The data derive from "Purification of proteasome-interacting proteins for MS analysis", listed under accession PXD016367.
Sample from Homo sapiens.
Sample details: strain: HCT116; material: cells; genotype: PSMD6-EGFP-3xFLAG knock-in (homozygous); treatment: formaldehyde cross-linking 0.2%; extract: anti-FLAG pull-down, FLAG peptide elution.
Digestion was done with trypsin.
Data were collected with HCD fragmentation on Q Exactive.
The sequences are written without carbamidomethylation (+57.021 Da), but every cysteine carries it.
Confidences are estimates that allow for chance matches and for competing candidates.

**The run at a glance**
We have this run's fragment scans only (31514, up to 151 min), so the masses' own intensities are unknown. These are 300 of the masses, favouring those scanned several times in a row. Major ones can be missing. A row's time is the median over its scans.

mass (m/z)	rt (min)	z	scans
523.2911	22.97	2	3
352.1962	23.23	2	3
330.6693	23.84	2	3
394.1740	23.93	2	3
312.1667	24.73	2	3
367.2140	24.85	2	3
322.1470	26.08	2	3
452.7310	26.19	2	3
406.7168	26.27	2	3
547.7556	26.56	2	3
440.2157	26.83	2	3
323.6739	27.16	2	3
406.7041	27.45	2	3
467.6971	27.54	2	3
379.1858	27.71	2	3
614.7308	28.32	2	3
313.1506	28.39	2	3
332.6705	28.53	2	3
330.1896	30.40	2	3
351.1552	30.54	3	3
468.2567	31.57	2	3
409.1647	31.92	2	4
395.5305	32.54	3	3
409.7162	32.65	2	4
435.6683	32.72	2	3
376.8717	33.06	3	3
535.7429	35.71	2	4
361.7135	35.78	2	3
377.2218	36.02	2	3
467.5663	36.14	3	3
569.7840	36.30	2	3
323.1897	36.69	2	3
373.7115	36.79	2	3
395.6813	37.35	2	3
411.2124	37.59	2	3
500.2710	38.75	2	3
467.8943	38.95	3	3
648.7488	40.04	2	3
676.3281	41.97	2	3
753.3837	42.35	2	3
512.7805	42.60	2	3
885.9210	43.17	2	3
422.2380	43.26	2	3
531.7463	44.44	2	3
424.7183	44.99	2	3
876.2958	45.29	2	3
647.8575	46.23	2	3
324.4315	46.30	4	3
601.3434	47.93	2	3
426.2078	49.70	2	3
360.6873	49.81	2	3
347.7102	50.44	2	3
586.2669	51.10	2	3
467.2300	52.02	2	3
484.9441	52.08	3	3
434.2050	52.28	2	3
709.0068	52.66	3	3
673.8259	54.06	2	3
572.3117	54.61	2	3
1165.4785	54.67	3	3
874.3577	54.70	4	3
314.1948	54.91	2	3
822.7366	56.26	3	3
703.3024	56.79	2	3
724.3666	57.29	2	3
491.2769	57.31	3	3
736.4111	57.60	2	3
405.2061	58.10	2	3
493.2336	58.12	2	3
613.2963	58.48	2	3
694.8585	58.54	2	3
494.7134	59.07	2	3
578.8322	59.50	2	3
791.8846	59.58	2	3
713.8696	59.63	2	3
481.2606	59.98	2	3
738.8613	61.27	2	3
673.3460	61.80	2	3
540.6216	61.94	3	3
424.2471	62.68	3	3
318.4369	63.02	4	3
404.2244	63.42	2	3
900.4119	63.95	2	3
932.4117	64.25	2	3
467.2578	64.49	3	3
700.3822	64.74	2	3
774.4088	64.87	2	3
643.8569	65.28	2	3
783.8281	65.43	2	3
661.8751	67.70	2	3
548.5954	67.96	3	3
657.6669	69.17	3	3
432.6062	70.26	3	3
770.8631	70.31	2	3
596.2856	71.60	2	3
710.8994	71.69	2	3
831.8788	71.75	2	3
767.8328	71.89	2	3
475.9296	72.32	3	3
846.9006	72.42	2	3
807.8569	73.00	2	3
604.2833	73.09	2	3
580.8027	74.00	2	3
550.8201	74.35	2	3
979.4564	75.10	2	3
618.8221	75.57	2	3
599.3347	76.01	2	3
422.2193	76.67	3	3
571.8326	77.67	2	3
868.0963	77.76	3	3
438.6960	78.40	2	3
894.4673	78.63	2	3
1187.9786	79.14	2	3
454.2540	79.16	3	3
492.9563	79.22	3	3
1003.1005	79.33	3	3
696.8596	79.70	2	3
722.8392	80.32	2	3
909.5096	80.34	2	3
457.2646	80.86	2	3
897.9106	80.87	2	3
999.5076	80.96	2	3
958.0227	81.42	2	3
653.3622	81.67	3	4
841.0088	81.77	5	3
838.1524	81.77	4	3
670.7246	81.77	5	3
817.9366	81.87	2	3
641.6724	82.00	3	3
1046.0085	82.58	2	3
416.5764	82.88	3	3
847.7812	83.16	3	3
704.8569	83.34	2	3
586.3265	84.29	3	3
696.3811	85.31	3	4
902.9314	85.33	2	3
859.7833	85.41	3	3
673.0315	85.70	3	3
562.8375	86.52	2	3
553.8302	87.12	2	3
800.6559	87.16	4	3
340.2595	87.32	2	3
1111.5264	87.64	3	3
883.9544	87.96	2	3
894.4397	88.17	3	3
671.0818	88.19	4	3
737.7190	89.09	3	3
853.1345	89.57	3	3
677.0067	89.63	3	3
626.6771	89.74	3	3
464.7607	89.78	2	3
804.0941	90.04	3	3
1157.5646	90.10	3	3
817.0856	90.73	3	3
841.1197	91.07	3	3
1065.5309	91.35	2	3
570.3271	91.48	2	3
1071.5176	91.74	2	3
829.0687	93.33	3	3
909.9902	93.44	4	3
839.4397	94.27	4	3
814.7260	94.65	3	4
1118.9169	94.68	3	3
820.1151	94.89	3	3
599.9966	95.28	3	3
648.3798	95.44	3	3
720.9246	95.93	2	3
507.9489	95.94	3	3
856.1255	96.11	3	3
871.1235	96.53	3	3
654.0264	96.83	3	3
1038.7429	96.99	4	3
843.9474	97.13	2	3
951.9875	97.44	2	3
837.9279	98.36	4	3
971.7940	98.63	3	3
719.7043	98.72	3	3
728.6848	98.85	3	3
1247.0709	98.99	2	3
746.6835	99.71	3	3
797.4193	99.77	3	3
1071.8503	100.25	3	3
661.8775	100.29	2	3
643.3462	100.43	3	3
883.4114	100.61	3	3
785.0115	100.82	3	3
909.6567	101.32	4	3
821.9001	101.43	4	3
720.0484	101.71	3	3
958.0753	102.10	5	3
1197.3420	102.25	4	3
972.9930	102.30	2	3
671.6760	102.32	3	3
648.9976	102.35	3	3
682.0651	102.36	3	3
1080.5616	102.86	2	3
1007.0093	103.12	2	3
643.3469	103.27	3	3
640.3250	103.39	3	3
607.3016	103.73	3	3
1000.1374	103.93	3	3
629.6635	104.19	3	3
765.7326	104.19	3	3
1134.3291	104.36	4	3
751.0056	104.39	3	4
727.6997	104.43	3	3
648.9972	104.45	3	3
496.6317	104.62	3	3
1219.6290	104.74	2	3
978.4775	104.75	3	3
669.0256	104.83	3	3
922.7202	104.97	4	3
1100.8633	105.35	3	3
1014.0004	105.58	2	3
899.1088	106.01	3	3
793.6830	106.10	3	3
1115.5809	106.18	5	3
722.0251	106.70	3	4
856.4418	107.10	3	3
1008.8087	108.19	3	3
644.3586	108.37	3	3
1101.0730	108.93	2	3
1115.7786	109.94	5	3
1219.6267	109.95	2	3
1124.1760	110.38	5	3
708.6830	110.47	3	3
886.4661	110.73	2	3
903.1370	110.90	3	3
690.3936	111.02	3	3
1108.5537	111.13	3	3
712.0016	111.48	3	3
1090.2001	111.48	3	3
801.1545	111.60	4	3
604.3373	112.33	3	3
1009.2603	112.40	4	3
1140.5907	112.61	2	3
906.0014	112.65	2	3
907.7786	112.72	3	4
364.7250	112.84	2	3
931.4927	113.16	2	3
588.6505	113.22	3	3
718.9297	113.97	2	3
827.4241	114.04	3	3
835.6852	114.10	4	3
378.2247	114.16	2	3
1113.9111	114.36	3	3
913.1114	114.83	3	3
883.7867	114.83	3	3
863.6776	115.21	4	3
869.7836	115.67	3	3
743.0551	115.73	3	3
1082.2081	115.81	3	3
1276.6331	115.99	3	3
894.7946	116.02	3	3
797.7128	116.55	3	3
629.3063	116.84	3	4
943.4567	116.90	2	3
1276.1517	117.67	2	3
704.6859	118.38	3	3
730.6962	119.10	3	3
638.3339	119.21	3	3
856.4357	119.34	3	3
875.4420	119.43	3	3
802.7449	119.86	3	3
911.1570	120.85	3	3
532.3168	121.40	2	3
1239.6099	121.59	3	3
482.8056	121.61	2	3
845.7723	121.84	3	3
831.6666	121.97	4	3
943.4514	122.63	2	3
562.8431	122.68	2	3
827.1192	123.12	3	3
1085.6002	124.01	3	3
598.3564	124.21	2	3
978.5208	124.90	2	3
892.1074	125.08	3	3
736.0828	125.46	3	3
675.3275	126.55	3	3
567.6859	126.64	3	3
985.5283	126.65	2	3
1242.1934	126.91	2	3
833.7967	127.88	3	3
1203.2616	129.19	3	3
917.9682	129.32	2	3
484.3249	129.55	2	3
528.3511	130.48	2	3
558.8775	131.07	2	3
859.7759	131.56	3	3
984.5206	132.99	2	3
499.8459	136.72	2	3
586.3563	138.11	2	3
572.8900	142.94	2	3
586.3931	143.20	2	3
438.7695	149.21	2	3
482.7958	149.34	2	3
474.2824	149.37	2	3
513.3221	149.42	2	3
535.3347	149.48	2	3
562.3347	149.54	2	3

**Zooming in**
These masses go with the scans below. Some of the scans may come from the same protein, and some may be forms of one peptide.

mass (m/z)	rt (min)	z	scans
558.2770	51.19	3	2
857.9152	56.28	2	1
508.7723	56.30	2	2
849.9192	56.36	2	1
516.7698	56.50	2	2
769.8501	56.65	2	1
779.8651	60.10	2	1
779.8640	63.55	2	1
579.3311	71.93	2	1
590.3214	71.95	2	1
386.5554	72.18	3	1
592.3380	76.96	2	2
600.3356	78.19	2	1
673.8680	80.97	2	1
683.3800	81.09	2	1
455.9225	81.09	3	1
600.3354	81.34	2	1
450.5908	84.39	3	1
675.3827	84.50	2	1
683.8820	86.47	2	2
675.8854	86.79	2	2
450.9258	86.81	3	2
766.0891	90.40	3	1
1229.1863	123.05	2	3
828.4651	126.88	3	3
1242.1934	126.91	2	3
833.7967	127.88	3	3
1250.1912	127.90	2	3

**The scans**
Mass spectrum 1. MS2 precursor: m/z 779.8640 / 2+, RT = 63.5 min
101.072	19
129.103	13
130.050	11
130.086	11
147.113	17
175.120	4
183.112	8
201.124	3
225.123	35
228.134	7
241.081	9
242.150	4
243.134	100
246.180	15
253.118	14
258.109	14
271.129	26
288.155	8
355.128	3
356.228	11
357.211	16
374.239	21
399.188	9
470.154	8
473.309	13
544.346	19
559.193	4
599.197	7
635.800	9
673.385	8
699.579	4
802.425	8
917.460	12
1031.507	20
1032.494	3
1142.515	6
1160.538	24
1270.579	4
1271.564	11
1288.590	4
Peak identities: a2 = 243.134 | b2 = 271.129 | y10 = 1160.538 | y3 = 374.239 | y9 = 1031.507 | y5 = 544.346 | immonium Q = 101.072 | y1 = 147.113 | y3-NH3 = 357.211 | y2 = 246.180 | QE internal = 258.109 | b2-H2O = 253.118 | y1-H2O = 129.103 | y4 = 473.309 | y8 = 917.460 | y3-H2O = 356.228 | a1 = 130.050 | y1-NH3 = 130.086 | y11-NH3 = 1271.564 | b3 = 399.188 | y11-H2O 2+ = 635.800 | y7 = 802.425 | y6 = 673.385 | VQ internal = 228.134 | y11 = 1288.590 | IQ internal = 242.150 | y11-H2O = 1270.579
ID: (ac)-DIQENDEEAVQVK (fair)

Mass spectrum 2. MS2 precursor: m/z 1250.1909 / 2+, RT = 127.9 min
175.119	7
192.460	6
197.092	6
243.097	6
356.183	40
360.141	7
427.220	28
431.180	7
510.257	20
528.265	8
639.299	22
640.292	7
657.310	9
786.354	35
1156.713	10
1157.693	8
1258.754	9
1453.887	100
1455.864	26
Peak identities: y13 = 1453.887 | b3 = 356.183 | b7 = 786.354 | b4 = 427.220 | b6-H2O = 639.299 | b5-H2O = 510.257 | y10 = 1156.713 | b6 = 657.310 | b5 = 528.265 | ATEE internal = 431.180 | TEE internal = 360.141 | y1 = 175.119 | b2 = 243.097
ID: (ac)-AELATEEFLPVTPILEGFVILR (tentative)

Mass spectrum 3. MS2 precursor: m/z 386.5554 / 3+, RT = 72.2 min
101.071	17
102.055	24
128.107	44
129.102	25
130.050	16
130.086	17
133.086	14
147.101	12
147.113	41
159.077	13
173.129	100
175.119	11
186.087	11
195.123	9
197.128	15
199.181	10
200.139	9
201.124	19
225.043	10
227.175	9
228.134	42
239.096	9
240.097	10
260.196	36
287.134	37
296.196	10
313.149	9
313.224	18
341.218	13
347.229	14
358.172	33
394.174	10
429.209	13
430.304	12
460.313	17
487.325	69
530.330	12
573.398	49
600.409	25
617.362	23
Peak identities: y5 = 487.325 | LGG internal = 228.134 | y1 = 147.113 | b3 = 287.134 | y2 = 260.196 | b4 = 358.172 | y1-H2O = 129.102 | y6 = 600.409 | immonium E = 102.055 | y1-NH3 = 130.086 | immonium Q = 101.071 | LGGL internal = 341.218 | b2 = 159.077 | b5 = 429.209 | y4 = 430.304
ID: TGQAAELGGLLK (firm)

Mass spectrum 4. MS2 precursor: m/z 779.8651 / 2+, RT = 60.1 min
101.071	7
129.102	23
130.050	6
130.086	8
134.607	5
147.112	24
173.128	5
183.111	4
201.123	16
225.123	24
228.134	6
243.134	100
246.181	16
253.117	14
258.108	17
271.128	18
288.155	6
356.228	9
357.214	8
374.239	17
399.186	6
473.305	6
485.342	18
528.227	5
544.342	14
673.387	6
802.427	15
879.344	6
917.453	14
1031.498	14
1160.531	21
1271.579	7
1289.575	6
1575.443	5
Peak identities: a2 = 243.134 | y1 = 147.112 | y1-H2O = 129.102 | y10 = 1160.531 | b2 = 271.128 | y3 = 374.239 | QE internal = 258.108 | y2 = 246.181 | y7 = 802.427 | y5 = 544.342 | y9 = 1031.498 | y8 = 917.453 | b2-H2O = 253.117 | y3-H2O = 356.228 | y1-NH3 = 130.086 | y3-NH3 = 357.214 | immonium Q = 101.071 | y11-NH3 = 1271.579 | b3 = 399.186 | y4 = 473.305 | y6 = 673.387 | a1 = 130.050 | VQ internal = 228.134 | b4 = 528.227
ID: (ac)-DIQENDEEAVQVK (good)

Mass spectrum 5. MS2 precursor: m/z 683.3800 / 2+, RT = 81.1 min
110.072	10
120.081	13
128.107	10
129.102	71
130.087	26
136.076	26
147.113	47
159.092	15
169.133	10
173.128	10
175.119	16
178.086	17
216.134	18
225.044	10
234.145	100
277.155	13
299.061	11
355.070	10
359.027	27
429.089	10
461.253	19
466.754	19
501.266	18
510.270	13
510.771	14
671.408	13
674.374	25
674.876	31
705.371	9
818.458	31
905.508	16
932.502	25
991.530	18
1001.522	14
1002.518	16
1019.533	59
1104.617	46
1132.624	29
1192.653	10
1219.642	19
Peak identities: y2 = 234.145 | y1-H2O = 129.102 | b8 = 1019.533 | y1 = 147.113 | a9 = 1104.617 | precursor-NH3 2+ = 674.876 | b6 = 818.458 | b9 = 1132.624 | y1-NH3 = 130.087 | immonium Y = 136.076 | b7 = 932.502 | precursor-H2O 2+ = 674.374 | b3 = 461.253 | b10 = 1219.642 | b7 2+ = 466.754 | b8-H2O 2+ = 501.266 | y2-H2O = 216.134 | a1 = 178.086 | y8 = 905.508 | b8-NH3 = 1002.518 | b8-H2O = 1001.522 | b8 2+ iso1 = 510.771 | immonium F = 120.081 | a2 = 277.155 | b8 2+ = 510.270 | b5 = 705.371
ID: (ac)-YVRPFLNSISK (fair)

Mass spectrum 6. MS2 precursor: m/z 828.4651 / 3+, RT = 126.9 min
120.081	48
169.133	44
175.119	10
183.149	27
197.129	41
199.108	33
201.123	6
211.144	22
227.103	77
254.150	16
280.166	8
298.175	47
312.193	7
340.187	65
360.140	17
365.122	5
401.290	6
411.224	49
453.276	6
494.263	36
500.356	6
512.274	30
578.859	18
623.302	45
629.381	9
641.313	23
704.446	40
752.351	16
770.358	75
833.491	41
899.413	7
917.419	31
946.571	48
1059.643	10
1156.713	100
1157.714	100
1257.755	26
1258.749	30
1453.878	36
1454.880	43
Peak identities: y10 iso1 = 1157.714 | y10 = 1156.713 | b2 = 227.103 | b7 = 770.358 | b3 = 340.187 | b4 = 411.224 | y8 = 946.571 | immonium F = 120.081 | PVT internal = 298.175 | b6-H2O = 623.302 | PV-CO internal = 169.133 | y13 iso1 = 1454.880 | PV internal = 197.129 | y7 = 833.491 | y6 = 704.446 | y13 = 1453.878 | b5-H2O = 494.263 | a2 = 199.108 | b8 = 917.419 | b5 = 512.274 | y11 iso1 = 1258.749 | LP-CO internal = 183.149 | y11 = 1257.755 | b6 = 641.313 | LP internal = 211.144 | y10 2+ = 578.859 | TEE internal = 360.140 | b7-H2O = 752.351 | y1 = 175.119 | y11 2+ = 629.381 | PVT-H2O internal = 280.166 | b8-H2O = 899.413 | a3 = 312.193 | y3 = 401.290 | VT internal = 201.123 | y4 = 500.356
ID: (+26)-AELATEEFLPVTPILEGFVILR (good)

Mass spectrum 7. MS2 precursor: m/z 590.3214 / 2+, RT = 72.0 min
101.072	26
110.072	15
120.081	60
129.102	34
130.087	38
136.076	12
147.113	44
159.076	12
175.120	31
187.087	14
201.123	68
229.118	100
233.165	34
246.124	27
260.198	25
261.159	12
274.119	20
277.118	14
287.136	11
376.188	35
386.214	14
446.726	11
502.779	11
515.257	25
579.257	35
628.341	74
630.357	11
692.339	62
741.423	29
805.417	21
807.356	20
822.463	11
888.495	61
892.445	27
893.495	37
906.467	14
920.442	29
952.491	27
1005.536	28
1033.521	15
Relative to scan 3, the neutral mass is about 21.98 Da heavier. Shared peaks include scan 3's b2, b3, y1 and y2.
Peak identities: y1 = 147.113 | y1-NH3 = 130.087 | y9 = 893.495 | y1-H2O = 129.102 | b10 = 920.442 | a11 = 1005.536 | a10 = 892.445 | immonium Q = 101.072 | y2 = 260.198 | b9 = 807.356 | b11 = 1033.521 | b2 = 159.076 | y8 = 822.463 | b3 = 287.136 | y10-NH3 2+ = 502.779
ID: TGQAAELGGLLK plus a sodium ion in place of a proton (+21.982 Da), site not determined (good)

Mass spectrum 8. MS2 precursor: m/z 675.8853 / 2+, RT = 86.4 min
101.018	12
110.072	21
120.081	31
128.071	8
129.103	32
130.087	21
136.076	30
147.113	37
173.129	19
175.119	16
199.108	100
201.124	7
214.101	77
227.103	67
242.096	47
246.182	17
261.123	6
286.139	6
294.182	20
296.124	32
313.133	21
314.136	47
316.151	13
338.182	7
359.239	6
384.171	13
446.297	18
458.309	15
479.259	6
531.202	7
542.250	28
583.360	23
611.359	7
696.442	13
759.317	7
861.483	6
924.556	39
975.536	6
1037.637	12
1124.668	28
Peak identities: a2 = 199.108 | b2 = 227.103 | b3 = 314.136 | y8 = 924.556 | y1 = 147.113 | b3-H2O = 296.124 | y1-H2O = 129.103 | b5 = 542.250 | y10 = 1124.668 | y5 = 583.360 | immonium H = 110.072 | y1-NH3 = 130.087 | SI-CO internal = 173.129 | y4 = 446.297 | y2 = 246.182 | SID internal = 316.151 | y6 = 696.442 | y9 = 1037.637 | a1 = 128.071 | LHS internal = 338.182 | SI internal = 201.124 | a3 = 286.139 | DILH internal = 479.259
ID: (+26)-EASIDILHSIVK (fair)

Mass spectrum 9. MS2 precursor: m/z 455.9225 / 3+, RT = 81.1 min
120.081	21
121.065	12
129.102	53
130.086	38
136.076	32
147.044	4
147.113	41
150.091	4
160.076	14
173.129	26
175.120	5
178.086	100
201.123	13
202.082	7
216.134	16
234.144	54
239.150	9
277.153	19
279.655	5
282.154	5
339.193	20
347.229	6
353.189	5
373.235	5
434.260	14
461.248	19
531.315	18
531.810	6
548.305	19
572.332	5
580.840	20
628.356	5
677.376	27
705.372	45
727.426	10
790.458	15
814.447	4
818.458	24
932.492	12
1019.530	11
Peak identities: a1 = 178.086 | y2 = 234.144 | y1-H2O = 129.102 | b5 = 705.372 | y1 = 147.113 | y1-NH3 = 130.086 | immonium Y = 136.076 | a5 = 677.376 | SI-CO internal = 173.129 | b6 = 818.458 | immonium F = 120.081 | y10 2+ = 580.840 | b3 = 461.248 | a2 = 277.153 | y5 = 548.305 | y9 2+ = 531.315 | y2-H2O = 216.134 | a6 = 790.458 | y4 = 434.260 | SI internal = 201.123 | b7 = 932.492 | b8 = 1019.530 | NS internal = 202.082 | y3 = 347.229 | b5 2+ = 353.189 | y10-NH3 2+ = 572.332 | b4 2+ = 279.655
ID: (ac)-YVRPFLNSISK (good)

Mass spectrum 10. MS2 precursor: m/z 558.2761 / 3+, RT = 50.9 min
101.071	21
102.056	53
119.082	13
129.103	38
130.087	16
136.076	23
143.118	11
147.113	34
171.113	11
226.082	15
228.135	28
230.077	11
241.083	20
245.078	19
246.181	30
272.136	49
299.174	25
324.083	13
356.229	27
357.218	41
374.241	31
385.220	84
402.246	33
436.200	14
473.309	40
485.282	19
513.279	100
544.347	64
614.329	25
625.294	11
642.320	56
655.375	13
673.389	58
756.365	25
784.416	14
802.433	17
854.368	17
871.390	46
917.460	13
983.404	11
Against scan 4, the neutral mass is about 114.09 Da heavier. Recurring here: scan 4's y1, y2, y3, y4, y5, y6, y7 and y8. Moved by the same mass: that scan's b2 to 385.220 (b3 here), b3 to 513.279 (b4 here), b4 to 642.320 (b5 here).
Peak identities: b4 = 513.279 | b3 = 385.220 | y5 = 544.347 | y6 = 673.389 | b5 = 642.320 | immonium E = 102.056 | b2 = 272.136 | b7 = 871.390 | y4 = 473.309 | y1-H2O = 129.103 | y1 = 147.113 | y3 = 374.241 | y2 = 246.181 | VQ internal = 228.135 | y3-H2O = 356.229 | b6 = 756.365 | a5 = 614.329 | AVQ internal = 299.174 | immonium Q = 101.071 | a4 = 485.282 | DE internal = 245.078 | b7-NH3 = 854.368 | y7 = 802.433 | y1-NH3 = 130.087 | y7-H2O = 784.416 | b7 2+ = 436.200 | y6-H2O = 655.375 | y8 = 917.460 | AV-CO internal = 143.118 | b8-NH3 = 983.404 | AV internal = 171.113 | ND internal = 230.077 | b5-NH3 = 625.294
ID: RDIQENDEEAVQVK (firm)

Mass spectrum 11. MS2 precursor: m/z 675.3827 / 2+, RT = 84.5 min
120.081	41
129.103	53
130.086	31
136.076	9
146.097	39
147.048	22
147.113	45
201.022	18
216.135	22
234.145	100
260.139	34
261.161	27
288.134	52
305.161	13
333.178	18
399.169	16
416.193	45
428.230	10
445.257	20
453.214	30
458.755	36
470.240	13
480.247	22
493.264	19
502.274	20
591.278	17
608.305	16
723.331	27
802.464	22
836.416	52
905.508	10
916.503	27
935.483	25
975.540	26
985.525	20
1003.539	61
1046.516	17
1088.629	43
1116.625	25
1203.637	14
Relative to scan 9, this peptide measures about 15.99 Da lighter. The peaks in common include that scan's y1 and y2. Moved by the same mass: scan 9's b3 to 445.257, b6 to 802.464, b7 to 916.503, b8 to 1003.539.
Peak identities: y2 = 234.145 | b8 = 1003.539 | y1-H2O = 129.103 | y1 = 147.113 | a9 = 1088.629 | immonium F = 120.081 | b7 2+ = 458.755 | y1-NH3 = 130.086 | b7 = 916.503 | a2 = 261.161 | a8 = 975.540 | b9 = 1116.625 | b6 = 802.464 | y2-H2O = 216.135 | b8-H2O = 985.525 | b3 = 445.257 | b8 2+ = 502.274 | b8-H2O 2+ = 493.264 | b10 = 1203.637 | y8 = 905.508 | b3-NH3 = 428.230 | immonium Y = 136.076
ID: (+26)-YVRPFLNSISK (fair)

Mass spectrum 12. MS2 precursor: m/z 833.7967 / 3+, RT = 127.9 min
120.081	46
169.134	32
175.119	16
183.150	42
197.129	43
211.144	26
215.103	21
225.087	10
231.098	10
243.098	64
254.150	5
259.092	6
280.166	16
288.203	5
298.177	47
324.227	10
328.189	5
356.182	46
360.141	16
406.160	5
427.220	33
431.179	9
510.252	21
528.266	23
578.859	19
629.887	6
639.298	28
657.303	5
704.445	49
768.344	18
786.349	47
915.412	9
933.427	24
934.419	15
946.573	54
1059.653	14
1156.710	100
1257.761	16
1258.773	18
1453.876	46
Relative to scan 6, this peptide measures about 15.99 Da heavier. Recurring here: scan 6's y1, y6, y8, y10, y10 2+, y11 and y13. Shifted by that mass: scan 6's b2 to 243.098, b3 to 356.182, b4 to 427.220, b5 to 528.266, b6 to 657.303.
Peak identities: y10 = 1156.710 | b2 = 243.098 | y8 = 946.573 | y6 = 704.445 | PVT internal = 298.177 | b7 = 786.349 | y13 = 1453.876 | immonium F = 120.081 | b3 = 356.182 | PV internal = 197.129 | LP-CO internal = 183.150 | b4 = 427.220 | PV-CO internal = 169.134 | b6-H2O = 639.298 | LP internal = 211.144 | b8 = 933.427 | b5 = 528.266 | b5-H2O = 510.252 | a2 = 215.103 | y10 2+ = 578.859 | b7-H2O = 768.344 | y11 iso1 = 1258.773 | y11 = 1257.761 | PVT-H2O internal = 280.166 | TEE internal = 360.141 | y1 = 175.119 | y9 = 1059.653 | b2-H2O = 225.087 | PIL internal = 324.227 | TE internal = 231.098 | b8-H2O = 915.412 | ATEE internal = 431.179 | EE internal = 259.092 | b6 = 657.303 | a3 = 328.189 | EEF internal = 406.160 | y2 = 288.203
ID: (ac)-AELATEEFLPVTPILEGFVILR (good)

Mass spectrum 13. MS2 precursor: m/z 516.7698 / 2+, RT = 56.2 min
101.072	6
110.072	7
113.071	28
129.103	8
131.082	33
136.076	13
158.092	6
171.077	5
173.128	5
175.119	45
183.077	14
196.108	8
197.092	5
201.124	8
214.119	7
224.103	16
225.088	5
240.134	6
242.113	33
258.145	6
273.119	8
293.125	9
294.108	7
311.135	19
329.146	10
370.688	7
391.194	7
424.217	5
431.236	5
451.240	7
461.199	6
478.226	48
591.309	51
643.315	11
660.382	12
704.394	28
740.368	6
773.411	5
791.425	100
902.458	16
Peak identities: y7 = 791.425 | y5 = 591.309 | y4 = 478.226 | y1 = 175.119 | b2 = 242.113 | y6 = 704.394 | b3-H2O = 311.135 | b2-H2O = 224.103 | y8-NH3 = 902.458 | b3 = 329.146 | SL internal = 201.124 | y2-NH3 = 273.119 | y8-H2O 2+ = 451.240 | a2 = 214.119 | y3 = 391.194 | y1-NH3 = 158.092 | y4-NH3 = 461.199 | immonium Q = 101.072 | SL-CO internal = 173.128 | y7-H2O = 773.411 | b4-H2O = 424.217 | b2-NH3 = 225.088
ID: (ac)-AQSLLSTDR (good)

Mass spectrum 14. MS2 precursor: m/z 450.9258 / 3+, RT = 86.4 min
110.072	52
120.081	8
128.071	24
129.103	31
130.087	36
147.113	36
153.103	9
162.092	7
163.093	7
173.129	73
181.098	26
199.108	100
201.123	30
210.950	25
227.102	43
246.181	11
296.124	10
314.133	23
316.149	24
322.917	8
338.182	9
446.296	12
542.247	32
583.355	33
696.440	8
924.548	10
Peak identities: a2 = 199.108 | SI-CO internal = 173.129 | immonium H = 110.072 | b2 = 227.102 | y1-NH3 = 130.087 | y1 = 147.113 | y5 = 583.355 | b5 = 542.247 | y1-H2O = 129.103 | SI internal = 201.123 | a1 = 128.071 | SID internal = 316.149 | b3 = 314.133 | y4 = 446.296 | y2 = 246.181 | b3-H2O = 296.124 | y8 = 924.548 | LHS internal = 338.182 | y6 = 696.440
ID: (+26)-EASIDILHSIVK (good)

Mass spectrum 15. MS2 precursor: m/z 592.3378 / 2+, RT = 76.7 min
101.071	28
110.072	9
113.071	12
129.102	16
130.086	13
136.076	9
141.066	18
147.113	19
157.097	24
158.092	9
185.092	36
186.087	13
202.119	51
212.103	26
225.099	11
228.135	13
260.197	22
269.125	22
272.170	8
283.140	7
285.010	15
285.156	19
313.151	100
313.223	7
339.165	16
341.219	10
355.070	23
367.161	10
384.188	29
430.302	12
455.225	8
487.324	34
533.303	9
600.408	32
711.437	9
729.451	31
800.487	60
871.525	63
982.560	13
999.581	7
Against scan 3, this peptide measures about 26.02 Da heavier. Recurring here: that scan's y1, y2, y4, y5 and y6. Shifted by that mass: scan 3's b2 to 185.092, b3 to 313.151, b4 to 384.188, b5 to 455.225.
Peak identities: b3 = 313.151 | y9 = 871.525 | y8 = 800.487 | b2 = 185.092 | y5 = 487.324 | y6 = 600.408 | y7 = 729.451 | b4 = 384.188 | immonium Q = 101.071 | a2 = 157.097 | y2 = 260.197 | y1 = 147.113 | a3 = 285.156 | y1-H2O = 129.102 | y1-NH3 = 130.086 | y10-NH3 = 982.560 | GQ internal = 186.087 | LGG internal = 228.135 | y4 = 430.302 | b4-NH3 = 367.161 | LGGL internal = 341.219 | GQ-CO internal = 158.092 | y7-H2O = 711.437 | b5 = 455.225 | y10 = 999.581
ID: (+26)-TGQAAELGGLLK (good)

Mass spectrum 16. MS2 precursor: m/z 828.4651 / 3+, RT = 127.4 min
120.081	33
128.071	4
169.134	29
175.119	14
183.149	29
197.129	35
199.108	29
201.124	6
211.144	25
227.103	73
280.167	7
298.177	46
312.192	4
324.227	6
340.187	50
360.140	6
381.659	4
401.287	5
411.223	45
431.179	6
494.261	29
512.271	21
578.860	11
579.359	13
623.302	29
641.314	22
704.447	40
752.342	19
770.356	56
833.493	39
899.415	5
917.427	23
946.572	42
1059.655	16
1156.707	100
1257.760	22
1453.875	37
Same precursor as scan 6. Shared peaks include scan 6's y3, y6, y7, y8, y10, y10 2+, y11 and y13.
Peak identities: y10 = 1156.707 | b2 = 227.103 | b7 = 770.356 | b3 = 340.187 | PVT internal = 298.177 | b4 = 411.223 | y8 = 946.572 | y6 = 704.447 | y7 = 833.493 | y13 = 1453.875 | PV internal = 197.129 | immonium F = 120.081 | a2 = 199.108 | LP-CO internal = 183.149 | b5-H2O = 494.261 | PV-CO internal = 169.134 | b6-H2O = 623.302 | LP internal = 211.144 | b8 = 917.427 | b6 = 641.314 | y11 = 1257.760 | b5 = 512.271 | b7-H2O = 752.342 | y9 = 1059.655 | y1 = 175.119 | y10 2+ iso1 = 579.359 | y10 2+ = 578.860 | PVT-H2O internal = 280.167 | ATEE internal = 431.179 | PIL internal = 324.227 | TEE internal = 360.140 | VT internal = 201.124 | b8-H2O = 899.415 | y3 = 401.287 | a3 = 312.192
ID: (+26)-AELATEEFLPVTPILEGFVILR (good)

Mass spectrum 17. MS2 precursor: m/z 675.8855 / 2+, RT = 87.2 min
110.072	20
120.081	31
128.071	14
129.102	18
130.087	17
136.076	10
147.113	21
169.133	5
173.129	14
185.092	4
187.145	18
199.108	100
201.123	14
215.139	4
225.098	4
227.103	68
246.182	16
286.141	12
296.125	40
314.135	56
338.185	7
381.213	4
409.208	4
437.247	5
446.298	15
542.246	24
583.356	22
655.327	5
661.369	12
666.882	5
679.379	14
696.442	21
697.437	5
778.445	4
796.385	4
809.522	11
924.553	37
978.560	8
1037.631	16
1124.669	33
The same neutral mass as scan 14, in a different charge state. Shared peaks include that scan's b3, b5, y1, y2, y4, y5, y6 and y8.
Peak identities: a2 = 199.108 | b2 = 227.103 | b3 = 314.135 | b3-H2O = 296.125 | y8 = 924.553 | y10 = 1124.669 | b5 = 542.246 | y5 = 583.356 | y1 = 147.113 | y6 = 696.442 | immonium H = 110.072 | y1-H2O = 129.102 | y1-NH3 = 130.087 | y2 = 246.182 | y9 = 1037.631 | y4 = 446.298 | SI internal = 201.123 | a1 = 128.071 | SI-CO internal = 173.129 | a3 = 286.141 | y7 = 809.522 | LHS internal = 338.185 | precursor-H2O 2+ = 666.882 | b6 = 655.327 | HS internal = 225.098 | b4-H2O = 409.208
ID: (+26)-EASIDILHSIVK (good)

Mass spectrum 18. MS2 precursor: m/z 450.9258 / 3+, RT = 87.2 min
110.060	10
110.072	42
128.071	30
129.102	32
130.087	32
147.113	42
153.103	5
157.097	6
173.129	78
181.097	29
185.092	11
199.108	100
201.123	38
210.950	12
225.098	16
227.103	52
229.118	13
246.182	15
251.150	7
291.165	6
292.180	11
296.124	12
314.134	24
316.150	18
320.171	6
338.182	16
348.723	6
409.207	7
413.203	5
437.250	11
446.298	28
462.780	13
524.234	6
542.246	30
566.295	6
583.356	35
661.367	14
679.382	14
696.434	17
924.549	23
The same precursor as scan 14. Shared peaks include scan 14's b3, b5, y1, y2, y4, y5, y6 and y8.
Peak identities: a2 = 199.108 | SI-CO internal = 173.129 | b2 = 227.103 | y1 = 147.113 | immonium H = 110.072 | SI internal = 201.123 | y5 = 583.356 | y1-H2O = 129.102 | y1-NH3 = 130.087 | a1 = 128.071 | b5 = 542.246 | y4 = 446.298 | b3 = 314.134 | y8 = 924.549 | SID internal = 316.150 | y6 = 696.434 | LHS internal = 338.182 | HS internal = 225.098 | y2 = 246.182 | ID internal = 229.118 | y8 2+ = 462.780 | b3-H2O = 296.124 | y5 2+ = 292.180 | HSIV internal = 437.250 | b4-H2O = 409.207 | LH internal = 251.150 | y6 2+ = 348.723 | b5-H2O = 524.234 | LHS-H2O internal = 320.171
ID: (+26)-EASIDILHSIVK (good)

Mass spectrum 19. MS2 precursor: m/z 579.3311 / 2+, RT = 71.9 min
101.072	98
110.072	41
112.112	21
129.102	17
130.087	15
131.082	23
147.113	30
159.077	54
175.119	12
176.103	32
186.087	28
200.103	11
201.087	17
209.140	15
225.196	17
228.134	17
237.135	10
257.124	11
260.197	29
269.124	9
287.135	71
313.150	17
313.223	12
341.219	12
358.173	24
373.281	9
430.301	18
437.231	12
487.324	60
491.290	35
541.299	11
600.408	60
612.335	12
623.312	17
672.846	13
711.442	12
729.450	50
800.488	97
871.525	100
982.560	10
The same neutral mass as scan 3, at another charge and at about the same time. Shared peaks include scan 3's b2, b3, b4, y1, y2, y4, y5 and y6.
Peak identities: y9 = 871.525 | immonium Q = 101.072 | y8 = 800.488 | b3 = 287.135 | y5 = 487.324 | y6 = 600.408 | b2 = 159.077 | y7 = 729.450 | y10-H2O 2+ = 491.290 | y1 = 147.113 | y2 = 260.197 | GQ internal = 186.087 | b4 = 358.173 | a2 = 131.082 | y4 = 430.301 | LGG internal = 228.134 | y1-H2O = 129.102 | AE internal = 201.087 | y1-NH3 = 130.087 | y7-H2O = 711.442 | LGGL internal = 341.219 | QA internal = 200.103 | GQA internal = 257.124 | y10-NH3 = 982.560 | y3 = 373.281 | b3-H2O = 269.124
ID: TGQAAELGGLLK (firm)

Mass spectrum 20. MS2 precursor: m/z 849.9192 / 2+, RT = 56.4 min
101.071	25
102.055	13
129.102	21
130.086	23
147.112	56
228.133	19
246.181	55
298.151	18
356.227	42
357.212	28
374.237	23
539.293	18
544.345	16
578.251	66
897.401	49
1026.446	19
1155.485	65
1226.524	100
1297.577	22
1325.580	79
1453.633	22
Against scan 10, the neutral mass is about 26.02 Da heavier. Recurring here: scan 10's y1, y2, y3 and y5. Moved by the same mass: scan 10's b2 to 298.151, b4 to 539.293, b7 to 897.401.
Peak identities: b10 = 1226.524 | b11 = 1325.580 | b9 2+ = 578.251 | b9 = 1155.485 | y1 = 147.112 | y2 = 246.181 | b7 = 897.401 | y3-H2O = 356.227 | y3-NH3 = 357.212 | immonium Q = 101.071 | y3 = 374.237 | y1-NH3 = 130.086 | b12 = 1453.633 | y1-H2O = 129.102 | b8 = 1026.446 | VQ internal = 228.133 | b2 = 298.151 | b4 = 539.293 | y5 = 544.345 | immonium E = 102.055
ID: (+26)-RDIQENDEEAVQVK (good)

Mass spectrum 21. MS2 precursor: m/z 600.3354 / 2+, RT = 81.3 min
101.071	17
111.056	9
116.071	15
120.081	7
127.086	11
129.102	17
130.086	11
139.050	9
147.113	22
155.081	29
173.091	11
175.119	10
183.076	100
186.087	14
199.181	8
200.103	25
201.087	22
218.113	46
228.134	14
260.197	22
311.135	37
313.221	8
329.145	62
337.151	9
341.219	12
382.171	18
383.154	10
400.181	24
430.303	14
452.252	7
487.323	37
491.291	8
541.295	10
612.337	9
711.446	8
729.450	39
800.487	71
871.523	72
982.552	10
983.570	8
Against scan 19, the neutral mass is about 42.01 Da heavier. Recurring here: scan 19's y1, y2, y4, y5, y7, y8 and y9. Moved by the same mass: scan 19's b2 to 201.087, b3 to 329.145, b4 to 400.181.
Peak identities: b2-H2O = 183.076 | y9 = 871.523 | y8 = 800.487 | b3 = 329.145 | y7 = 729.450 | b3-H2O = 311.135 | y5 = 487.323 | QA internal = 200.103 | b4 = 400.181 | y2 = 260.197 | y1 = 147.113 | b2 = 201.087 | b4-H2O = 382.171 | y1-H2O = 129.102 | immonium Q = 101.071 | a1 = 116.071 | GQ internal = 186.087 | LGG internal = 228.134 | y4 = 430.303 | LGGL internal = 341.219 | a2 = 173.091 | y1-NH3 = 130.086 | b4-NH3 = 383.154 | y10-NH3 = 982.552 | y7-H2O = 711.446 | y10-H2O 2+ = 491.291
ID: (ac)-TGQAAELGGLLK (fair)

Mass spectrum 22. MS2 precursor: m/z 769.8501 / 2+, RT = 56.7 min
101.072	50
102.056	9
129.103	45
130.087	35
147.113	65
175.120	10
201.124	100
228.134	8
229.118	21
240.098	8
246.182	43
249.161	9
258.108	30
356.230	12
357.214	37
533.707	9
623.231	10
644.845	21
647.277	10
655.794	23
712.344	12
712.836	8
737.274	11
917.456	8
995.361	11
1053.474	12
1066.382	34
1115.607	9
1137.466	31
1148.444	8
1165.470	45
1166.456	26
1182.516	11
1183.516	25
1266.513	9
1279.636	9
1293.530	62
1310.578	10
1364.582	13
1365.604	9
Compared with scan 10, this peptide measures about 134.12 Da lighter. Recurring here: that scan's y1 and y2. Shifted by that mass: scan 10's b7 to 737.274 (b6 here).
Peak identities: a2 = 201.124 | y1 = 147.113 | b11 = 1293.530 | immonium Q = 101.072 | y1-H2O = 129.103 | b10 = 1165.470 | y2 = 246.182 | y3-NH3 = 357.214 | y1-NH3 = 130.087 | b9 = 1066.382 | a10 = 1137.466 | QE internal = 258.108 | y11 2+ = 655.794 | b2 = 229.118 | y3-H2O = 356.230 | y12 2+ = 712.344 | y9 = 1053.474 | b8 = 995.361 | b6 = 737.274 | y10 = 1182.516 | y11 = 1310.578 | y11-NH3 2+ = 647.277 | immonium E = 102.056 | VQ internal = 228.134 | QE-H2O internal = 240.098 | b10-NH3 = 1148.444
ID: DIQENDEEAVQVK and a sodium ion in place of a proton (+21.982 Da), position not fixed by the fragments (good)

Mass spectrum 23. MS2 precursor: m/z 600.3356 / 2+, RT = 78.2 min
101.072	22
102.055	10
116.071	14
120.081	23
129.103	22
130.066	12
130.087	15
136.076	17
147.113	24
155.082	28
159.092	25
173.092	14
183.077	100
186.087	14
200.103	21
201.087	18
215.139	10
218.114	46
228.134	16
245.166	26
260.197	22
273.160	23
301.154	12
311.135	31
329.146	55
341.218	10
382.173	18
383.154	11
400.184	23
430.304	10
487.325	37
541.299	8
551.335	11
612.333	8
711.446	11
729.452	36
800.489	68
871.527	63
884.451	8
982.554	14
Compared with scan 19, this peptide measures about 42.01 Da heavier. The peaks in common include that scan's y1, y2, y4, y5, y7, y8 and y9. Moved by the same mass: scan 19's b2 to 201.087, b3 to 329.146, b4 to 400.184.
Peak identities: b2-H2O = 183.077 | y8 = 800.489 | y9 = 871.527 | b3 = 329.146 | y5 = 487.325 | y7 = 729.452 | b3-H2O = 311.135 | y1 = 147.113 | b4 = 400.184 | y2 = 260.197 | y1-H2O = 129.103 | immonium Q = 101.072 | QA internal = 200.103 | b2 = 201.087 | b4-H2O = 382.173 | LGG internal = 228.134 | y1-NH3 = 130.087 | GQ internal = 186.087 | a2 = 173.092 | a1 = 116.071 | y10-NH3 = 982.554 | a3 = 301.154 | b4-NH3 = 383.154 | y7-H2O = 711.446 | y4 = 430.304 | LGGL internal = 341.218 | immonium E = 102.055
ID: (ac)-TGQAAELGGLLK (fair)

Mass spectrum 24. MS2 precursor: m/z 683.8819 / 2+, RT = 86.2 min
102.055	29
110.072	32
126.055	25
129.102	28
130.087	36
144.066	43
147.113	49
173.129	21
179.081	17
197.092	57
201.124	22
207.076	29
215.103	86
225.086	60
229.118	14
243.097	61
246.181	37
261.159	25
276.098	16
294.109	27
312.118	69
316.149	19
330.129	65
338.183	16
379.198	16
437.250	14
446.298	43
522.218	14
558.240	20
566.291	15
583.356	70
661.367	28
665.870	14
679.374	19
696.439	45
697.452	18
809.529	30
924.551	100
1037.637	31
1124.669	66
Compared with scan 17, this peptide measures about 15.99 Da heavier. The peaks in common include that scan's y2, y4, y5, y6, y7, y8, y9 and y10. Moved by the same mass: scan 17's b2 to 243.097, b3 to 330.129, b5 to 558.240.
Peak identities: y8 = 924.551 | a2 = 215.103 | y5 = 583.356 | b3-H2O = 312.118 | y10 = 1124.669 | b3 = 330.129 | b2 = 243.097 | b2-H2O = 225.086 | y1 = 147.113 | y6 = 696.439 | y4 = 446.298 | a1 = 144.066 | y2 = 246.181 | y1-NH3 = 130.087 | immonium H = 110.072 | y9 = 1037.637 | y7 = 809.529 | immonium E = 102.055 | y1-H2O = 129.102 | SI internal = 201.124 | SI-CO internal = 173.129 | b5 = 558.240 | SID internal = 316.149 | LHS internal = 338.183 | HSIV internal = 437.250 | ID internal = 229.118
ID: (ac)-EASIDILHSIVK (good)

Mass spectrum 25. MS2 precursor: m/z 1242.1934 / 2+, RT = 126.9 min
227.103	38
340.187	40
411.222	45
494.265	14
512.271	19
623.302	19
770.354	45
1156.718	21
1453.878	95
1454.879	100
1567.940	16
Peak identities: y13 iso1 = 1454.879 | y13 = 1453.878 | b4 = 411.222 | b7 = 770.354 | b3 = 340.187 | b2 = 227.103 | y10 = 1156.718 | b5 = 512.271 | b6-H2O = 623.302 | b5-H2O = 494.265
ID: (+26)-AELATEEFLPVTPILEGFVILR (tentative)

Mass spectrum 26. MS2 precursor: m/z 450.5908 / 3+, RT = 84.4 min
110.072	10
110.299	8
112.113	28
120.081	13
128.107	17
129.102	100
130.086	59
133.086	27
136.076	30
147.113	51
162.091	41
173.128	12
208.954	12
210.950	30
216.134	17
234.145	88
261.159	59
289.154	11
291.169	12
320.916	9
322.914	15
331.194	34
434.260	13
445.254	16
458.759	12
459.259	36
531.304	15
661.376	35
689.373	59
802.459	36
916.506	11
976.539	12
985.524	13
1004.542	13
Relative to scan 9, the neutral mass is about 16.00 Da lighter. Recurring here: that scan's y1, y2, y4 and y9 2+. Shifted by that mass: scan 9's b3 to 445.254, b5 to 689.373, b6 to 802.459, b7 to 916.506.
Peak identities: y1-H2O = 129.102 | y2 = 234.145 | b5 = 689.373 | a2 = 261.159 | y1-NH3 = 130.086 | y1 = 147.113 | a1 = 162.091 | b6 = 802.459 | y6 = 661.376 | y6 2+ = 331.194 | immonium Y = 136.076 | y2-H2O = 216.134 | b3 = 445.254 | y9 2+ = 531.304 | y4 = 434.260 | immonium F = 120.081 | b8-H2O = 985.524 | b7 2+ = 458.759 | b2 = 289.154 | b7 = 916.506
ID: (+26)-YVRPFLNSISK (good)

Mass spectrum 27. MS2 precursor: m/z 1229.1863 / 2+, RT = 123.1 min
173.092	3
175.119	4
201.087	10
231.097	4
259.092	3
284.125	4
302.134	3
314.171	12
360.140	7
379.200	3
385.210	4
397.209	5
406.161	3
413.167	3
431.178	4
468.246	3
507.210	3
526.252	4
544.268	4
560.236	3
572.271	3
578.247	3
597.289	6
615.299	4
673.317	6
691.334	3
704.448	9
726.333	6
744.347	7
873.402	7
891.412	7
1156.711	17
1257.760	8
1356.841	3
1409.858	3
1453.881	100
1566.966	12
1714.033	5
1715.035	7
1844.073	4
Relative to scan 6, the neutral mass is about 26.02 Da lighter. Recurring here: scan 6's y1, y6, y10, y11 and y13. Shifted by that mass: that scan's b2 to 201.087, b3 to 314.171, b4 to 385.210, b6 to 615.299, b7 to 744.347.
Peak identities: y13 = 1453.881 | y10 = 1156.711 | y14 = 1566.966 | b3 = 314.171 | b2 = 201.087 | y6 = 704.448 | y11 = 1257.760 | y15 iso1 = 1715.035 | b8-H2O = 873.402 | b7 = 744.347 | TEE internal = 360.140 | b8 = 891.412 | b7-H2O = 726.333 | b6-H2O = 597.289 | y15 = 1714.033 | b4 = 385.210 | ATEE internal = 431.178 | TE internal = 231.097 | y1 = 175.119 | ATE-H2O internal = 284.125 | b6 = 615.299 | EEF internal = 406.161 | a2 = 173.092 | EE internal = 259.092 | TEEF internal = 507.210 | b5-H2O = 468.246 | ATE internal = 302.134
ID: AELATEEFLPVTPILEGFVILR (firm)

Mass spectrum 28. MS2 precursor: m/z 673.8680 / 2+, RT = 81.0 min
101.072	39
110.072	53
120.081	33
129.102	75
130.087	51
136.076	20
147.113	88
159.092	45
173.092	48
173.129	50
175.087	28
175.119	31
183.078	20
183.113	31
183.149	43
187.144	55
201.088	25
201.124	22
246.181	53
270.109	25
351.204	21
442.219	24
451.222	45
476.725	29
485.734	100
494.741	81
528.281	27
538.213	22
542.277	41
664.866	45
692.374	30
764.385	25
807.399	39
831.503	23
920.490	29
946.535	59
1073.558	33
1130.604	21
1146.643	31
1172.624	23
Compared with scan 14, the neutral mass is about 4.03 Da lighter. The peaks in common include scan 14's y1 and y2. Moved by the same mass: that scan's b5 to 538.213.
Peak identities: b9-H2O 2+ = 485.734 | y1 = 147.113 | b9 2+ = 494.741 | y1-H2O = 129.102 | y8 = 946.535 | immonium H = 110.072 | y2 = 246.181 | y1-NH3 = 130.087 | SI-CO internal = 173.129 | a2 = 173.092 | precursor-H2O 2+ = 664.866 | b8 2+ = 451.222 | b10-H2O 2+ = 542.277 | y10 = 1146.643 | SI-H2O internal = 183.113 | b3-H2O = 270.109 | b7 = 764.385 | b2 = 201.088 | b8-H2O 2+ = 442.219 | SI internal = 201.124 | b5 = 538.213 | b2-H2O = 183.078
ID: EASIDILHSIVK, carrying a sodium ion in place of a proton (+21.982 Da) at an undetermined site (good)

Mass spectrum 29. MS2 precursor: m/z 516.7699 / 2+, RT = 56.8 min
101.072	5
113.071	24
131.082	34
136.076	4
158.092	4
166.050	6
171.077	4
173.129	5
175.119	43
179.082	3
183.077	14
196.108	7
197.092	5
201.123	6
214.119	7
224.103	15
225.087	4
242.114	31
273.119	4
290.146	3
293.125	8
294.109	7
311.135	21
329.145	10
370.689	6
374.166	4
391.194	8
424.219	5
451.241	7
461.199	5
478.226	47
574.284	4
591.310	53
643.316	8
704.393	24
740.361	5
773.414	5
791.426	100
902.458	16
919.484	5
Same precursor as scan 13. Recurring here: scan 13's b2, b3, y1, y3, y4, y5, y6 and y7.
Peak identities: y7 = 791.426 | y5 = 591.310 | y4 = 478.226 | y1 = 175.119 | b2 = 242.114 | y6 = 704.393 | b3-H2O = 311.135 | y8-NH3 = 902.458 | b2-H2O = 224.103 | b3 = 329.145 | y3 = 391.194 | a2 = 214.119 | y8-H2O 2+ = 451.241 | SL internal = 201.123 | y7-H2O = 773.414 | immonium Q = 101.072 | y4-NH3 = 461.199 | y8 = 919.484 | SL-CO internal = 173.129 | b4-H2O = 424.219 | y3-NH3 = 374.166 | y2-NH3 = 273.119 | b2-NH3 = 225.087 | y1-NH3 = 158.092 | y5-NH3 = 574.284 | y2 = 290.146
ID: (ac)-AQSLLSTDR (good)

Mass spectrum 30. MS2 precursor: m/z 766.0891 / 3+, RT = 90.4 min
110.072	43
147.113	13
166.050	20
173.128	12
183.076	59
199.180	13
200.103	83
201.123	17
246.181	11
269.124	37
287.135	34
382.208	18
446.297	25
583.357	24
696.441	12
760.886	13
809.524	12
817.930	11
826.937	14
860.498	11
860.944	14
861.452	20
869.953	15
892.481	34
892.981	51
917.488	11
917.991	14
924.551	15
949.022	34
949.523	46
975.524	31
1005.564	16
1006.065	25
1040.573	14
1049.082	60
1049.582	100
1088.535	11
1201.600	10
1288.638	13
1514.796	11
Compared with scan 24, this peptide measures about 929.50 Da heavier. Recurring here: that scan's y1, y2, y4, y5, y6, y7 and y8.
Peak identities: y19 2+ iso1 = 1049.582 | b2 = 200.103 | y19 2+ = 1049.082 | b2-NH3 = 183.076 | y16 2+ iso1 = 892.981 | y17 2+ iso1 = 949.523 | immonium H = 110.072 | b3-H2O = 269.124 | b3 = 287.135 | y17 2+ = 949.022 | y16 2+ = 892.481 | y18 2+ iso1 = 1006.065 | y4 = 446.297 | y5 = 583.357 | b4-H2O = 382.208 | SL internal = 201.123 | y18 2+ = 1005.564 | y8 = 924.551 | y19-NH3 2+ = 1040.573 | y1 = 147.113 | SL-CO internal = 173.128 | y7 = 809.524 | y6 = 696.441 | y2 = 246.181
ID: AQSLLSTDREASIDILHSIVK (firm)

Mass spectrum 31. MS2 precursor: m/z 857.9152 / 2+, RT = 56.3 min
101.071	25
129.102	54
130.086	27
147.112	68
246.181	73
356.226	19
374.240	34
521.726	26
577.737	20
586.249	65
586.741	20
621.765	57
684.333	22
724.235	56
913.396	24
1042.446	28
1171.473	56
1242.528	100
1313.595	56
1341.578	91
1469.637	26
Compared with scan 10, the neutral mass is about 42.01 Da heavier. Shared peaks include scan 10's y1, y2 and y3. Moved by the same mass: that scan's b5 to 684.333, b7 to 913.396.
Peak identities: b10 = 1242.528 | b11 = 1341.578 | y2 = 246.181 | y1 = 147.112 | b9 2+ = 586.249 | b10 2+ = 621.765 | a11 = 1313.595 | b9 = 1171.473 | y1-H2O = 129.102 | y3 = 374.240 | b8 = 1042.446 | y1-NH3 = 130.086 | b8 2+ = 521.726 | b12 = 1469.637 | immonium Q = 101.071 | b7 = 913.396 | b5 = 684.333 | b9-NH3 2+ = 577.737
ID: (ac)-RDIQENDEEAVQVK (tentative)

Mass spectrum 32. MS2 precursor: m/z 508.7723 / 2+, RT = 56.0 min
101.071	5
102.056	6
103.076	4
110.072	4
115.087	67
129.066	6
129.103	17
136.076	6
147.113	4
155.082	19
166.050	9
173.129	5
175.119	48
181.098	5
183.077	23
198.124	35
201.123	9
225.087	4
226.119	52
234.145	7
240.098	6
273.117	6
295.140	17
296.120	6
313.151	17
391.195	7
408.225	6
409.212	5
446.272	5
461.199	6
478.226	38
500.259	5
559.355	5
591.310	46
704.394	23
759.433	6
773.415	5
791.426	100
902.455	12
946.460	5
Relative to scan 13, this peptide measures about 16.00 Da lighter. Recurring here: that scan's y1, y3, y4, y5, y6 and y7. Shifted by that mass: scan 13's b2 to 226.119, b3 to 313.151.
Peak identities: y7 = 791.426 | b2 = 226.119 | y1 = 175.119 | y5 = 591.310 | y4 = 478.226 | a2 = 198.124 | y6 = 704.394 | b3 = 313.151 | b3-H2O = 295.140 | y8-NH3 = 902.455 | SL internal = 201.123 | y3 = 391.195 | b4-H2O = 408.225 | y2-NH3 = 273.117 | y4-NH3 = 461.199 | y7-H2O = 773.415 | immonium Q = 101.071 | precursor-NH3 2+ = 500.259 | b4-NH3 = 409.212 | SL-CO internal = 173.129
ID: (+26)-AQSLLSTDR (good)

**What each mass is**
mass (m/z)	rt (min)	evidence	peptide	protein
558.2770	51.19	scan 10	RDIQENDEEAVQVK	PSMD11
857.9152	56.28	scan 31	(ac)-RDIQENDEEAVQVK (uncertain)	PSMD11, if the peptide is right
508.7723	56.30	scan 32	(+26)-AQSLLSTDR	PSMD11
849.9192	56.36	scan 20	(+26)-RDIQENDEEAVQVK	PSMD11
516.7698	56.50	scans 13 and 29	(ac)-AQSLLSTDR	PSMD11
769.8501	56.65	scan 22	DIQENDEEAVQVK with a sodium ion in place of a proton (+21.982 Da) (unlocalised)	PSMD11
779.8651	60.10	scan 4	(ac)-DIQENDEEAVQVK	PSMD11
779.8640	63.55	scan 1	(ac)-DIQENDEEAVQVK (uncertain)	PSMD11, if the peptide is right
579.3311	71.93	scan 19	TGQAAELGGLLK	PSMD11
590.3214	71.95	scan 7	TGQAAELGGLLK plus a sodium ion in place of a proton (+21.982 Da), site not determined	PSMD11
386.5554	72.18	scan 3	TGQAAELGGLLK	PSMD11
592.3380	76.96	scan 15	(+26)-TGQAAELGGLLK	PSMD11
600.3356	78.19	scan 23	(ac)-TGQAAELGGLLK (uncertain)	PSMD11, if the peptide is right
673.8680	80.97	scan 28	EASIDILHSIVK with a sodium ion in place of a proton (+21.982 Da) (unlocalised)	PSMD11
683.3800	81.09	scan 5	(ac)-YVRPFLNSISK (uncertain)	PSMD11, if the peptide is right
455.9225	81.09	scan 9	(ac)-YVRPFLNSISK	PSMD11
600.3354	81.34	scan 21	(ac)-TGQAAELGGLLK (uncertain)	PSMD11, if the peptide is right
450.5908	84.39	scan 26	(+26)-YVRPFLNSISK	PSMD11
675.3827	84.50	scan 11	(+26)-YVRPFLNSISK (uncertain)	PSMD11, if the peptide is right
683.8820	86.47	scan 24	(ac)-EASIDILHSIVK	PSMD11
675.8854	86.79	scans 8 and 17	(+26)-EASIDILHSIVK	PSMD11
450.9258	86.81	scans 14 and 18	(+26)-EASIDILHSIVK	PSMD11
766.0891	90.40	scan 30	AQSLLSTDREASIDILHSIVK	PSMD11
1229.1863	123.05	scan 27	AELATEEFLPVTPILEGFVILR	PSMD2
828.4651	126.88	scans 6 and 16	(+26)-AELATEEFLPVTPILEGFVILR	PSMD2
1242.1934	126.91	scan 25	(+26)-AELATEEFLPVTPILEGFVILR (only a guess)	PSMD2, if the peptide is right
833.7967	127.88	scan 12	(ac)-AELATEEFLPVTPILEGFVILR	PSMD2
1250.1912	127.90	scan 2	(ac)-AELATEEFLPVTPILEGFVILR (only a guess)	PSMD2, if the peptide is right

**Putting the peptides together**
- Scans 3, 4, 7, 9, 10, 13, 14, 15, 17, 18, 19, 20, 22, 24, 26, 28, 29, 30 and 32: 7 peptides of 26S proteasome non-ATPase regulatory subunit 11 (PSMD11, O00231). These scans cover residues 12-46 and 60-82 of its 422 residues. Scans 1, 5, 8, 11, 21, 23 and 31 may belong here too.